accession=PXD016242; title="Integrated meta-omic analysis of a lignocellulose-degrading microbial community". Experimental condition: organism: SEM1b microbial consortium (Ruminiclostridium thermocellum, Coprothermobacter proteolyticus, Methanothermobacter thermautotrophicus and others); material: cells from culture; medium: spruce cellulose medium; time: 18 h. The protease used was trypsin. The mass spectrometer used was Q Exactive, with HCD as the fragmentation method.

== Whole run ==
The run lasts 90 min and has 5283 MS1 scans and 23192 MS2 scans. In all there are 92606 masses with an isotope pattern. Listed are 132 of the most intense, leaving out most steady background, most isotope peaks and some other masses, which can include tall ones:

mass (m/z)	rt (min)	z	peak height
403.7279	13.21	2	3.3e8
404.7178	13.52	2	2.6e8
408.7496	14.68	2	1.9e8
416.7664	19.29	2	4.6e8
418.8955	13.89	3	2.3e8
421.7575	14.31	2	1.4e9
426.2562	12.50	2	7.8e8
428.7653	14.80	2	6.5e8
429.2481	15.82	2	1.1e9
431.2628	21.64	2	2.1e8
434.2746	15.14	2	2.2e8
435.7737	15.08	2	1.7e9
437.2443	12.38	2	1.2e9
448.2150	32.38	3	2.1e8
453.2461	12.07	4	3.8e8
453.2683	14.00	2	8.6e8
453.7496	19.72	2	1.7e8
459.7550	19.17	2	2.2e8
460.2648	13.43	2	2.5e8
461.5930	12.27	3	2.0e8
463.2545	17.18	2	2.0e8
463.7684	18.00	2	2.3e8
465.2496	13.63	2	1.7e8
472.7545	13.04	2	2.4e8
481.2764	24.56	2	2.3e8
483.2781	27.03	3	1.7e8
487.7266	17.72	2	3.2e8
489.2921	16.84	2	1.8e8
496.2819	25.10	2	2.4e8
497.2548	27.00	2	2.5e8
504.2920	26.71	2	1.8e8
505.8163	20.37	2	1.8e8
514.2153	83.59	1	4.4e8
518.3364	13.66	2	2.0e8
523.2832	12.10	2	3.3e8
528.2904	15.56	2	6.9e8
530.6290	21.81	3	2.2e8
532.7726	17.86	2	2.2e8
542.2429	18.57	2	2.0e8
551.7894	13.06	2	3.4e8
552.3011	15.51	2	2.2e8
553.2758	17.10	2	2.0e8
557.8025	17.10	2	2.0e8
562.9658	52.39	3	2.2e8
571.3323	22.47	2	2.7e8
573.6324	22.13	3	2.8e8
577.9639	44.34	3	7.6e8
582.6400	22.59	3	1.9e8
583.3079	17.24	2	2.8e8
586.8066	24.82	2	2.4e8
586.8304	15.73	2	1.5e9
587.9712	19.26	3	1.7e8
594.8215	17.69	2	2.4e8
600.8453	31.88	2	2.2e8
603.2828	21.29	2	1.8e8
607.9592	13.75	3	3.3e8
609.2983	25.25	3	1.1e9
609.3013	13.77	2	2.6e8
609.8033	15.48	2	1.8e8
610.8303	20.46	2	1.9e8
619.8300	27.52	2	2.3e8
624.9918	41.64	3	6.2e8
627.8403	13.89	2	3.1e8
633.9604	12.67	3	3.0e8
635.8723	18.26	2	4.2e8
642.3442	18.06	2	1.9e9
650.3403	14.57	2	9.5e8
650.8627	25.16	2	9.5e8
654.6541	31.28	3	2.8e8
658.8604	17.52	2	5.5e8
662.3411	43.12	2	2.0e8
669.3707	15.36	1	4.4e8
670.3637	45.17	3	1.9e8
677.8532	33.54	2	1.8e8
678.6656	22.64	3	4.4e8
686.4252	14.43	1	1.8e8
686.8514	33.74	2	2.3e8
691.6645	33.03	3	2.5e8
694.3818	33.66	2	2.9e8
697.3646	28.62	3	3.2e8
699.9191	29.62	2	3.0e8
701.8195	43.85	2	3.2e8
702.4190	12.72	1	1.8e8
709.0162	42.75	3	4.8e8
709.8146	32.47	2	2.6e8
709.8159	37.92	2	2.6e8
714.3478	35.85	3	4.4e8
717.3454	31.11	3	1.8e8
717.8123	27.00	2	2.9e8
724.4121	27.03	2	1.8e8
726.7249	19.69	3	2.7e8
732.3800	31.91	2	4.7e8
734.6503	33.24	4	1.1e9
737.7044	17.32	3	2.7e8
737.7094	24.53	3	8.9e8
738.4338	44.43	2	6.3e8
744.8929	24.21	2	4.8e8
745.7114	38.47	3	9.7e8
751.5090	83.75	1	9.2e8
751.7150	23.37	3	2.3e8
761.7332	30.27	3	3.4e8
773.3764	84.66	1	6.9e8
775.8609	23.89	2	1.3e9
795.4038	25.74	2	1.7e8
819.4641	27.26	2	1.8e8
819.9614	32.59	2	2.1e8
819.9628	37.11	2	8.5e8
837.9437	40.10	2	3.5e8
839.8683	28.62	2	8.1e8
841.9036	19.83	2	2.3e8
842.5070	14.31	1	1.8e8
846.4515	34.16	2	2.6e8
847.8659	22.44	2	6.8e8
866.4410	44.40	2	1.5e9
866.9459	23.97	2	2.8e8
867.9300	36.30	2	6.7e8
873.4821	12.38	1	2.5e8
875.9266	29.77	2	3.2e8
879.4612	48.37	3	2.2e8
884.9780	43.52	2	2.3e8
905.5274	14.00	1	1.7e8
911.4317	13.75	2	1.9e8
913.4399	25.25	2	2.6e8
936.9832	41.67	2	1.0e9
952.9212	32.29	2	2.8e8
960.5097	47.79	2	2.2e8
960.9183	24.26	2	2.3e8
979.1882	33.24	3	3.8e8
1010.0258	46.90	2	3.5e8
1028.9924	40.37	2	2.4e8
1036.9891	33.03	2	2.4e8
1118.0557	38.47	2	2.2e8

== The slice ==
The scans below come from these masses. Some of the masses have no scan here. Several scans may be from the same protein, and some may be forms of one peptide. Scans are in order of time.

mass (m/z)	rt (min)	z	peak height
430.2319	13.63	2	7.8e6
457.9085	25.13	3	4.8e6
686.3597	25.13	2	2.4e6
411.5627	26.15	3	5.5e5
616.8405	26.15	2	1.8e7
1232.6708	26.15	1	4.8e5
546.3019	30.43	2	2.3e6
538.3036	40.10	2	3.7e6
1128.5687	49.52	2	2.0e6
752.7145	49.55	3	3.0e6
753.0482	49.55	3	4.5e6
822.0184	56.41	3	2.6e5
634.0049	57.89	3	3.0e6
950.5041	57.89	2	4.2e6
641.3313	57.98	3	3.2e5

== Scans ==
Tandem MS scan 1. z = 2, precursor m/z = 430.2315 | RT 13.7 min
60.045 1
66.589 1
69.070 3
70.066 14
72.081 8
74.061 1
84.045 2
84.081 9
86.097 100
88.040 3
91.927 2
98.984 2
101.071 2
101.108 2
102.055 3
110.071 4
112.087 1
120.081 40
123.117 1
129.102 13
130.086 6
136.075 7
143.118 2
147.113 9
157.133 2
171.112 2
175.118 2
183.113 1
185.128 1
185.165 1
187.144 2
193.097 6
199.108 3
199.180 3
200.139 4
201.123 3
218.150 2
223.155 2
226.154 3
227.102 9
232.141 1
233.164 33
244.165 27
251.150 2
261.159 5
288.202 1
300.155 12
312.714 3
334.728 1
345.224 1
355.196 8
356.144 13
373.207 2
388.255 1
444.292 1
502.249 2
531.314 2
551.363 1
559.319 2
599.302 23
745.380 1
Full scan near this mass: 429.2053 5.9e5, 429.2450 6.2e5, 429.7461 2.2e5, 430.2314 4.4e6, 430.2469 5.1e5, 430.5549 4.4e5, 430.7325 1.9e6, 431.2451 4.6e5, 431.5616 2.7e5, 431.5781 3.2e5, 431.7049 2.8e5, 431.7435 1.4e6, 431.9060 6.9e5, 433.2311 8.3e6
Annotated peaks: 147.113 -> y1, 244.165 -> y2, 373.207 -> y3, 502.249 -> y4, 599.302 -> y5, 300.155 -> y5^2, 261.159 -> b2, 129.102 -> y1-H2O, 130.086 -> y1-NH3, 226.154 -> y2-H2O, 355.196 -> y3-H2O, 233.164 -> a2, 199.108 -> int(PE-CO), 227.102 -> int(PE), 356.144 -> int(PEE), 70.066 -> immonium P, 84.045 -> immonium E-H2O, 84.081 -> immonium K-NH3, 86.097 -> immonium L/I, 101.108 -> immonium K, 102.055 -> immonium E, 120.081 -> immonium F
Sequence: IFPEEPK (confidence 0.80); or another sequence or form (confidence 0.20)

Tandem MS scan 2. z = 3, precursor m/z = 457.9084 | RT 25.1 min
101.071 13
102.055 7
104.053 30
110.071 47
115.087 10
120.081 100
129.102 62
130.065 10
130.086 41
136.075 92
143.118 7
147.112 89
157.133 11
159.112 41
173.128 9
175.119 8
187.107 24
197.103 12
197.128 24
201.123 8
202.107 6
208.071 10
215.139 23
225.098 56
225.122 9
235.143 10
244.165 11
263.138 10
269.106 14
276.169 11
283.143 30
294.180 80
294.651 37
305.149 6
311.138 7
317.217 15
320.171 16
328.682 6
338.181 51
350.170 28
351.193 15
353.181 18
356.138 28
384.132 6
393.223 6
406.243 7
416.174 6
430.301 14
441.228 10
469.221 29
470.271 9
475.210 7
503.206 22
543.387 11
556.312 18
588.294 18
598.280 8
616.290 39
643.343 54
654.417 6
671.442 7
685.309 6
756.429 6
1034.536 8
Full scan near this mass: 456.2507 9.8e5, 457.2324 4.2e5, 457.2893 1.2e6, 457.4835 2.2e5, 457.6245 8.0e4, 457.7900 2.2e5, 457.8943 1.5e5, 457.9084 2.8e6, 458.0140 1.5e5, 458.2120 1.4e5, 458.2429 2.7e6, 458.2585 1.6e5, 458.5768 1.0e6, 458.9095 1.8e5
Annotated peaks: 147.112 -> y1, 294.180 -> y2, 556.312 -> y4, 643.343 -> y5, 756.429 -> y6, 1034.536 -> y8, 201.123 -> b2, 338.181 -> b3, 469.221 -> b4, 616.290 -> b5, 129.102 -> y1-H2O, 130.086 -> y1-NH3, 276.169 -> y2-H2O, 320.171 -> b3-H2O, 598.280 -> b5-H2O, 173.128 -> a2, 441.228 -> a4, 588.294 -> a5, 159.112 -> int(SV-CO), 187.107 -> int(SV), 197.103 -> int(SH-CO), 225.098 -> int(SH), 235.143 -> int(VY-CO), 263.138 -> int(VY), 269.106 -> int(HM), 283.143 -> int(YF-CO), 311.138 -> int(YF), 350.170 -> int(SVY), 356.138 -> int(SHM), 416.174 -> int(HMF), 503.206 -> int(SHMF), 104.053 -> immonium M, 110.071 -> immonium H, 120.081 -> immonium F, 136.075 -> immonium Y
Sequence: ISHMFISVYFK (confidence 0.99)

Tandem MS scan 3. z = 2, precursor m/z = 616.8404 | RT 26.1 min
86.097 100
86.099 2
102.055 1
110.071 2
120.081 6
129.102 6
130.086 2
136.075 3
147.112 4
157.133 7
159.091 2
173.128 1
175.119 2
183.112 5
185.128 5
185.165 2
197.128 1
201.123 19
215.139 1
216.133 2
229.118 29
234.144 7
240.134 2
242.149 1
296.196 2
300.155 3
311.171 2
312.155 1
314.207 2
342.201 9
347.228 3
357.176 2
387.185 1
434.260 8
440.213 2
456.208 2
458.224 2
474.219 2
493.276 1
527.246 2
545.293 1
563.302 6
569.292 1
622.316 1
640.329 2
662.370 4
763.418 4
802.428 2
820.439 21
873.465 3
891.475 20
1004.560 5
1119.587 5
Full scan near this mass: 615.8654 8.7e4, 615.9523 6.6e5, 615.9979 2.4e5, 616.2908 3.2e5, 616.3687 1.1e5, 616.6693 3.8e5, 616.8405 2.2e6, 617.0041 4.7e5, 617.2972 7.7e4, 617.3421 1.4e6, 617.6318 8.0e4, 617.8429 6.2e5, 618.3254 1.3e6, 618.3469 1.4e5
Annotated peaks: 147.112 -> y1, 234.144 -> y2, 347.228 -> y3, 434.260 -> y4, 563.302 -> y5, 662.370 -> y6, 763.418 -> y7, 820.439 -> y8, 891.475 -> y9, 1004.560 -> y10, 1119.587 -> y11, 229.118 -> b2, 342.201 -> b3, 129.102 -> y1-H2O, 130.086 -> y1-NH3, 216.133 -> y2-H2O, 545.293 -> y5-H2O, 802.428 -> y8-H2O, 873.465 -> y9-H2O, 201.123 -> a2, 314.207 -> a3, 157.133 -> int(IA-CO), 185.128 -> int(IA), 242.149 -> int(IAG), 300.155 -> int(DIA), 357.176 -> int(DIAG), 387.185 -> int(GTVE), 86.097 -> immonium L/I, 102.055 -> immonium E
Sequence: IDIAGTVESISK (confidence 0.99)

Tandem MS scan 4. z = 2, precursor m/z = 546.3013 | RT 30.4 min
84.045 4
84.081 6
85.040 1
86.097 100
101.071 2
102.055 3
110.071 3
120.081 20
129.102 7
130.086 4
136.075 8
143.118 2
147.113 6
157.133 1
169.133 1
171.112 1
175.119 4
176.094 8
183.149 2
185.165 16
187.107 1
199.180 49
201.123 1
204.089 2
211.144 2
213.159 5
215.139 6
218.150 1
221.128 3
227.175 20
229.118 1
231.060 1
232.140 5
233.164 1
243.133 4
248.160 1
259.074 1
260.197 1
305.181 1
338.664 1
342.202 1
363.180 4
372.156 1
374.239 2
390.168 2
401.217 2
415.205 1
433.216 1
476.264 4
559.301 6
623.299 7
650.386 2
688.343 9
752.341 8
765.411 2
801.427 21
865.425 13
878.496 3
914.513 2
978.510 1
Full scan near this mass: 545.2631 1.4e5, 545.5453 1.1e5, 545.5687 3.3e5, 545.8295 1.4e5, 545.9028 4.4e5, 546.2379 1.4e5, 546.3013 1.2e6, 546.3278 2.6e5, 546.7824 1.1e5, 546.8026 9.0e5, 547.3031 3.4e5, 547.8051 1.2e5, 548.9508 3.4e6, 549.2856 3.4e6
Annotated peaks: 175.119 -> y1, 232.140 -> y2, 363.180 -> y3, 476.264 -> y4, 623.299 -> y5, 752.341 -> y6, 865.425 -> y7, 433.216 -> y7^2, 978.510 -> y8, 227.175 -> b2, 559.301 -> y5-CH4SO, 688.343 -> y6-CH4SO, 801.427 -> y7-CH4SO, 401.217 -> y7-CH4SO^2, 914.513 -> y8-CH4SO, 199.180 -> a2, 215.139 -> int(LE-CO), 243.133 -> int(LE), 372.156 -> int(LEM(+15.99)-H2O), 390.168 -> int(LEM(+15.99)), 84.045 -> immonium E-H2O, 86.097 -> immonium L/I, 102.055 -> immonium E
Sequence: LILEM(+15.99)IMGR (confidence 0.99)

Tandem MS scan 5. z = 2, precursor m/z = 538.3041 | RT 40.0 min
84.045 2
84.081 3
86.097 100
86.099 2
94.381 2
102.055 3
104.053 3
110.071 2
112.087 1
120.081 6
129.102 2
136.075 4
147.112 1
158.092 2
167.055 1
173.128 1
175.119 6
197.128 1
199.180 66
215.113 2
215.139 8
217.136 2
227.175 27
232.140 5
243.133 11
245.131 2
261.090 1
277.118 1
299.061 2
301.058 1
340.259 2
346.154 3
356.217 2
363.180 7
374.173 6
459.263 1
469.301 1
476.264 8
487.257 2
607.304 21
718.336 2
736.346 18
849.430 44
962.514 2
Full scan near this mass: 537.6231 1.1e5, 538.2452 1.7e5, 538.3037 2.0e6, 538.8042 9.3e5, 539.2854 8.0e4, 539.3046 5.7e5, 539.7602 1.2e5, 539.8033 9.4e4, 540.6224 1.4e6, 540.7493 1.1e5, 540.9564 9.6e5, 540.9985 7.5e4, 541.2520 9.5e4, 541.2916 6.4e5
Against scan 4, the neutral mass is about 15.99 Da lighter. Recurring here: scan 4's b2, y1, y2, y3 and y4. Moved by the same mass: scan 4's y5 to 607.304, y6 to 736.346, y7 to 849.430, y8 to 962.514.
Annotated peaks: 175.119 -> y1, 232.140 -> y2, 363.180 -> y3, 476.264 -> y4, 607.304 -> y5, 736.346 -> y6, 849.430 -> y7, 962.514 -> y8, 227.175 -> b2, 340.259 -> b3, 469.301 -> b4, 158.092 -> y1-NH3, 215.113 -> y2-NH3, 346.154 -> y3-NH3, 718.336 -> y6-H2O, 199.180 -> a2, 215.139 -> int(LE-CO), 217.136 -> int(MI-CO), 243.133 -> int(LE), 245.131 -> int(MI), 261.090 -> int(EM), 356.217 -> int(ILE), 374.173 -> int(LEM), 487.257 -> int(ILEM), 84.045 -> immonium E-H2O, 86.097 -> immonium L/I, 102.055 -> immonium E, 104.053 -> immonium M, 112.087 -> immonium R-NH3
Sequence: LILEMIMGR (confidence 0.99)

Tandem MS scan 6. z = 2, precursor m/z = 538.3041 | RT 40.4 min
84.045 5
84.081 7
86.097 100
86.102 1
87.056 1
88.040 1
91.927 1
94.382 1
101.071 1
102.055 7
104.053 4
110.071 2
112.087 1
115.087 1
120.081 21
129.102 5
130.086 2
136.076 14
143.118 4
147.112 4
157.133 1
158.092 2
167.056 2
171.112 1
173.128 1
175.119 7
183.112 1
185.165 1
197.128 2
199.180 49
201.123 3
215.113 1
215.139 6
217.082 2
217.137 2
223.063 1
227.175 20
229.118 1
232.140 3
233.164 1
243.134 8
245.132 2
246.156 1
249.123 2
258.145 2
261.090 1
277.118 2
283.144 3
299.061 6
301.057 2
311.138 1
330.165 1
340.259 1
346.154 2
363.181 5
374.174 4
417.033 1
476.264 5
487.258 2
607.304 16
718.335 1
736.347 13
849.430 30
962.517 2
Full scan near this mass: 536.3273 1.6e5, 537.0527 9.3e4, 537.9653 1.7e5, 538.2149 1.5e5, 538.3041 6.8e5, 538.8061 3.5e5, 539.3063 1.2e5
The same precursor as scan 5 and at about the same time. The peaks in common include that scan's y1, y2, y3, y4, y5, y6, y7 and y8.
Annotated peaks: 175.119 -> y1, 232.140 -> y2, 363.181 -> y3, 476.264 -> y4, 607.304 -> y5, 736.347 -> y6, 849.430 -> y7, 962.517 -> y8, 227.175 -> b2, 340.259 -> b3, 158.092 -> y1-NH3, 215.113 -> y2-NH3, 346.154 -> y3-NH3, 718.335 -> y6-H2O, 199.180 -> a2, 215.139 -> int(LE-CO), 217.137 -> int(MI-CO), 243.134 -> int(LE), 245.132 -> int(MI), 261.090 -> int(EM), 374.174 -> int(LEM), 487.258 -> int(ILEM), 84.045 -> immonium E-H2O, 86.097 -> immonium L/I, 102.055 -> immonium E, 104.053 -> immonium M, 112.087 -> immonium R-NH3
Sequence: LILEMIMGR (confidence 0.99)

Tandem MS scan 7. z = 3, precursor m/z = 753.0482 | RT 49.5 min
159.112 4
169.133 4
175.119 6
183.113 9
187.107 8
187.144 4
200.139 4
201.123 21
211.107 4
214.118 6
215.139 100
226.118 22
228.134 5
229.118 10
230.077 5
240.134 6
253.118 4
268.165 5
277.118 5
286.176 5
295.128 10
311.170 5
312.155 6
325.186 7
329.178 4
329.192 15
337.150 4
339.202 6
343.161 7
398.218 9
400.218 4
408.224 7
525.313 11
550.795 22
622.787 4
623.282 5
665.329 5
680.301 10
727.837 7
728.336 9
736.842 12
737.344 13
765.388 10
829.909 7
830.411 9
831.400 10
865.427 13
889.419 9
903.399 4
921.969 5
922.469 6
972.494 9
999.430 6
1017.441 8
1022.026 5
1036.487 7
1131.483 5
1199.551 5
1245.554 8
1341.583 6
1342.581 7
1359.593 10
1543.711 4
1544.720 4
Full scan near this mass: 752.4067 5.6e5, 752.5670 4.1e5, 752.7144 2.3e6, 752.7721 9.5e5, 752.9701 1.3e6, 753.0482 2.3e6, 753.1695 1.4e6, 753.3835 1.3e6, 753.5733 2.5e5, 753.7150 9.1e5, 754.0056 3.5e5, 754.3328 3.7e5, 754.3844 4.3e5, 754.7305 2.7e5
Annotated peaks: 215.139 -> y2, 329.178 -> y3, 229.118 -> b2, 903.399 -> b7, 1017.441 -> b8, 1245.554 -> b10, 623.282 -> b10^2, 1359.593 -> b11, 680.301 -> b11^2, 736.842 -> b12^2, 1543.711 -> b13, 311.170 -> y3-H2O, 312.155 -> y3-NH3, 211.107 -> b2-H2O, 999.430 -> b8-H2O, 1341.583 -> b11-H2O, 727.837 -> b12-H2O^2, 728.336 -> b12-NH3^2, 201.123 -> a2, 159.112 -> int(VS-CO), 187.107 -> int(VS), 200.139 -> int(NL-CO), 214.118 -> int(VN), 228.134 -> int(NL), 230.077 -> int(DN), 268.165 -> int(VSV-H2O), 277.118 -> int(FE), 286.176 -> int(VSV), 343.161 -> int(NLD), 400.218 -> int(SVVN), 737.344 -> b12^2 isotope, 1342.581 -> b11-H2O isotope, 1544.720 -> b13 isotope
Sequence: EVFENHFNLDNLAVSVVNPV picked at isotope +1 (confidence 0.99)

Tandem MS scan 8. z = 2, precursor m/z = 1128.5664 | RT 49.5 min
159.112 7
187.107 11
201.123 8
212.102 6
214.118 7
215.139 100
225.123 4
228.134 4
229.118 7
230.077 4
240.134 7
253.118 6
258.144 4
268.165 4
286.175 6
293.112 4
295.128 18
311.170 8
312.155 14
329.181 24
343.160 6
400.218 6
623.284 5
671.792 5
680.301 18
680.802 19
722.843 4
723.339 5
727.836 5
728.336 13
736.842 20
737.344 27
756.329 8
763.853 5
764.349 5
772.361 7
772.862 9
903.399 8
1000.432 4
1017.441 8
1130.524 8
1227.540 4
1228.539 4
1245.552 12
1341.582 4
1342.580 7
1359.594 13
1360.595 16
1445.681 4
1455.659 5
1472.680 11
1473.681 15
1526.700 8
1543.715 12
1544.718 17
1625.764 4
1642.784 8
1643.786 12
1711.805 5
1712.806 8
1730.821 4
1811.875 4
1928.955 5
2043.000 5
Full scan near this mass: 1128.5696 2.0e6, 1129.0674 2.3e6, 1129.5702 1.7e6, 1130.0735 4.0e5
Annotated peaks: 215.139 -> y2, 329.181 -> y3, 229.118 -> b2, 756.329 -> b6, 903.399 -> b7, 1017.441 -> b8, 1130.524 -> b9, 1245.552 -> b10, 623.284 -> b10^2, 1359.594 -> b11, 680.301 -> b11^2, 1472.680 -> b12, 736.842 -> b12^2, 1543.715 -> b13, 772.361 -> b13^2, 1642.784 -> b14, 311.170 -> y3-H2O, 312.155 -> y3-NH3, 1227.540 -> b10-H2O, 1341.582 -> b11-H2O, 671.792 -> b11-NH3^2, 1455.659 -> b12-NH3, 727.836 -> b12-H2O^2, 728.336 -> b12-NH3^2, 1526.700 -> b13-NH3, 763.853 -> b13-NH3^2, 1625.764 -> b14-NH3, 1711.805 -> b15-H2O, 201.123 -> a2, 159.112 -> int(VS-CO), 187.107 -> int(VS), 212.102 -> int(NP), 214.118 -> int(VN), 228.134 -> int(NL), 230.077 -> int(DN), 240.134 -> int(AVS-H2O), 258.144 -> int(AVS), 268.165 -> int(VSV-H2O), 286.175 -> int(VSV), 343.160 -> int(NLD), 400.218 -> int(SVVN), 680.802 -> b11^2 isotope, 737.344 -> b12^2 isotope, 764.349 -> b13-NH3^2 isotope, 772.862 -> b13^2 isotope, 1228.539 -> b10-H2O isotope, 1342.580 -> b11-H2O isotope, 1360.595 -> b11 isotope, 1473.681 -> b12 isotope, 1544.718 -> b13 isotope, 1643.786 -> b14 isotope, 1712.806 -> b15-H2O isotope
Sequence: EVFENHFNLDNLAVSVVNPV (confidence 0.99)

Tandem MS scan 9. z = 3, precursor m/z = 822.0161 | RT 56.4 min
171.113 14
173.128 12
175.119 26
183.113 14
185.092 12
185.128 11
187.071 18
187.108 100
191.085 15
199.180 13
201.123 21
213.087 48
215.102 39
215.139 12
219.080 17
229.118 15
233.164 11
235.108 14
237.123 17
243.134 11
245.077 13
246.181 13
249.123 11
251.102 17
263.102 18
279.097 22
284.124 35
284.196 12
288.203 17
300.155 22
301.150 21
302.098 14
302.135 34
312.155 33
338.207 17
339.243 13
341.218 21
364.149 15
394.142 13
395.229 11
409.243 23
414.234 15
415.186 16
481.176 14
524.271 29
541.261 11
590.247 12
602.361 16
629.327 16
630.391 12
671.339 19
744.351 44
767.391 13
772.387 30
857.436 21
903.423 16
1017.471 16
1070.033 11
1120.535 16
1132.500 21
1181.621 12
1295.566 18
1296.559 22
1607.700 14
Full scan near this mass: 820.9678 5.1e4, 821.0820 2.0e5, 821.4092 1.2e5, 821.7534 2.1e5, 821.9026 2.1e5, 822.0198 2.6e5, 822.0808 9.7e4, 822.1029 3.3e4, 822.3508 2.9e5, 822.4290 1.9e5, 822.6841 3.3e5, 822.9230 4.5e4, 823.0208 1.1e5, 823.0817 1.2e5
Annotated peaks: 246.181 -> y2, 409.243 -> y3, 524.271 -> y4, 671.339 -> y5, 772.387 -> y6, 903.423 -> y7, 1017.471 -> y8, 1132.500 -> y9, 1295.566 -> y10, 215.102 -> b2, 302.135 -> b3, 284.124 -> b3-H2O, 187.108 -> a2, 312.155 -> int(PDV), 364.149 -> int(TFD), 394.142 -> int(MFD), 481.176 -> int(SMFD), 590.247 -> int(PDVYD), 1296.559 -> y10 isotope
Sequence: DVSMFDYPDVYDNMTFDYVK (confidence 0.99)

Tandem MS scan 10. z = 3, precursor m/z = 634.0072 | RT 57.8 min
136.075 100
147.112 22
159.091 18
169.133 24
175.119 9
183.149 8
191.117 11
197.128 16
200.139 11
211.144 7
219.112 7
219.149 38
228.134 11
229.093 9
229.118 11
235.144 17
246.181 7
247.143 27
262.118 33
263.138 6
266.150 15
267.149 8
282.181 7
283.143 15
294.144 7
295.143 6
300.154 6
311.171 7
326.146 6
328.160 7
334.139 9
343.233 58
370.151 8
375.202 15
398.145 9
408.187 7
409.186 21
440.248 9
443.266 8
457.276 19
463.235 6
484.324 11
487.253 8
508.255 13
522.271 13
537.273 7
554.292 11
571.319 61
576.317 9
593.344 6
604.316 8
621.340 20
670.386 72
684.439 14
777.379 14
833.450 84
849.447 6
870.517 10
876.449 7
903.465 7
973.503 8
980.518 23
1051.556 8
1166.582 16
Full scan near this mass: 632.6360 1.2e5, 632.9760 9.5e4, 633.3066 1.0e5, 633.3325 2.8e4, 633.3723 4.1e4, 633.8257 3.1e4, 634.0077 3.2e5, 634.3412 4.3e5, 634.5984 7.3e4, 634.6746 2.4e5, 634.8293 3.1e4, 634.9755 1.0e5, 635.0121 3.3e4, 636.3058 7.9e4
Annotated peaks: 147.112 -> y1, 246.181 -> y2, 343.233 -> y3, 457.276 -> y4, 571.319 -> y5, 670.386 -> y6, 833.450 -> y7, 980.518 -> y8, 1051.556 -> y9, 1166.582 -> y10, 247.143 -> b2, 508.255 -> b4, 621.340 -> b5, 849.447 -> b7, 440.248 -> y4-NH3, 554.292 -> y5-NH3, 604.316 -> b5-NH3, 903.465 -> b8-NH3, 219.149 -> a2, 593.344 -> a5, 169.133 -> int(PV-CO), 191.117 -> int(AF-CO), 197.128 -> int(PV), 200.139 -> int(NL-CO), 219.112 -> int(AF), 228.134 -> int(NL), 229.093 -> int(NN), 229.118 -> int(LD), 235.144 -> int(YV-CO), 262.118 -> int(FN), 263.138 -> int(YV), 267.149 -> int(FF-CO), 295.143 -> int(FF), 300.154 -> int(LDA), 311.171 -> int(NPV), 326.146 -> int(NNP), 328.160 -> int(VNN), 334.139 -> int(DAF), 375.202 -> int(FNL), 409.186 -> int(FFN), 522.271 -> int(FFNL), 136.075 -> immonium Y
Sequence: VFFNLLDAFYVNNPVK (confidence 0.99)

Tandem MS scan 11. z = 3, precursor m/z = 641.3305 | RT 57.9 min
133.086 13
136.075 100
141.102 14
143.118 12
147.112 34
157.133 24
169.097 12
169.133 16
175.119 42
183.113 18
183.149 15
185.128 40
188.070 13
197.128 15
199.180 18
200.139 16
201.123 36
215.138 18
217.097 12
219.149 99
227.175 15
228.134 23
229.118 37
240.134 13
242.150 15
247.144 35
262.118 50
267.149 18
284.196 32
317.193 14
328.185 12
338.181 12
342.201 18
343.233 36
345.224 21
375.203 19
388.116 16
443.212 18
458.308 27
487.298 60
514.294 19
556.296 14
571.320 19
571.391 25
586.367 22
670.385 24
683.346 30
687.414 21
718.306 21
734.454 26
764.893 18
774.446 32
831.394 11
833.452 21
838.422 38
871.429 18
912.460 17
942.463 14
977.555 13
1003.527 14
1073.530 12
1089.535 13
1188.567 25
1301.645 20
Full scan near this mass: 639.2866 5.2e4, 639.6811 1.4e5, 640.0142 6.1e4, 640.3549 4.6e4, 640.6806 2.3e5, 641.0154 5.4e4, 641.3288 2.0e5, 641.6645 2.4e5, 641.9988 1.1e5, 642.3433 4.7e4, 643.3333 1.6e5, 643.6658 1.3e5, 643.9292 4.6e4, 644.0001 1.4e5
Compared with scan 10, this peptide measures about 21.97 Da heavier. Recurring here: that scan's b2, y1, y3, y5, y6 and y7. Shifted by that mass: that scan's b7 to 871.429, y10 to 1188.567.
Annotated peaks: 147.112 -> y1, 343.233 -> y3, 571.320 -> y5, 670.385 -> y6, 833.452 -> y7, 1188.567 -> y10, 1301.645 -> y11, 764.893 -> y13^2, 838.422 -> y14^2, 247.144 -> b2, 871.429 -> b7, 942.463 -> b8, 1089.535 -> b9, 219.149 -> a2, 375.203 -> int(FNL), 136.075 -> immonium Y
Sequence: VFFNLLDAFYVNNPVK with a sodium ion in place of a proton (+21.982 Da); the site is not settled (confidence 0.90)

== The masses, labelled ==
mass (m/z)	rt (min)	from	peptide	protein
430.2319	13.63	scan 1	IFPEEPK (uncertain)	Peptidase M16 domain protein (A3DE38), if the peptide is right
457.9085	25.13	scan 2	ISHMFISVYFK	Peptidase M16 domain protein (A3DE38)
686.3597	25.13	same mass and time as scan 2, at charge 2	ISHMFISVYFK	Peptidase M16 domain protein (A3DE38)
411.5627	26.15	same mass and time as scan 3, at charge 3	IDIAGTVESISK	Peptidase M16 domain protein (A3DE38)
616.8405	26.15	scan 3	IDIAGTVESISK	Peptidase M16 domain protein (A3DE38)
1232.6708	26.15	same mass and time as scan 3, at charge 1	IDIAGTVESISK	Peptidase M16 domain protein (A3DE38)
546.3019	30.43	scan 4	LILEM(+15.99)IMGR	Peptidase M16 domain protein (A3DE38)
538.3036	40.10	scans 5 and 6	LILEMIMGR	Peptidase M16 domain protein (A3DE38)
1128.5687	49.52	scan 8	EVFENHFNLDNLAVSVVNPV	Peptidase M16 domain protein (A3DE38)
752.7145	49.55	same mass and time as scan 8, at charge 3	EVFENHFNLDNLAVSVVNPV	Peptidase M16 domain protein (A3DE38)
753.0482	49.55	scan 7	EVFENHFNLDNLAVSVVNPV picked at isotope +1	Peptidase M16 domain protein (A3DE38)
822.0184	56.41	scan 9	DVSMFDYPDVYDNMTFDYVK	Peptidase M16 domain protein (A3DE38)
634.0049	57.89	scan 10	VFFNLLDAFYVNNPVK	Peptidase M16 domain protein (A3DE38)
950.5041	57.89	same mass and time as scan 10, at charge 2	VFFNLLDAFYVNNPVK	Peptidase M16 domain protein (A3DE38)
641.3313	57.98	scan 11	VFFNLLDAFYVNNPVK plus a sodium ion in place of a proton (+21.982 Da), site not determined	Peptidase M16 domain protein (A3DE38)

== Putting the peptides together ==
- Scans 2, 3, 4, 5, 6, 7, 8, 9, 10 and 11: 6 peptides of Peptidase M16 domain protein (Cthe_0985, A3DE38, Acetivibrio thermocellus). These scans cover residues 156-183, 284-292 and 377-427 of its 427 residues. Scan 1 may belong here too.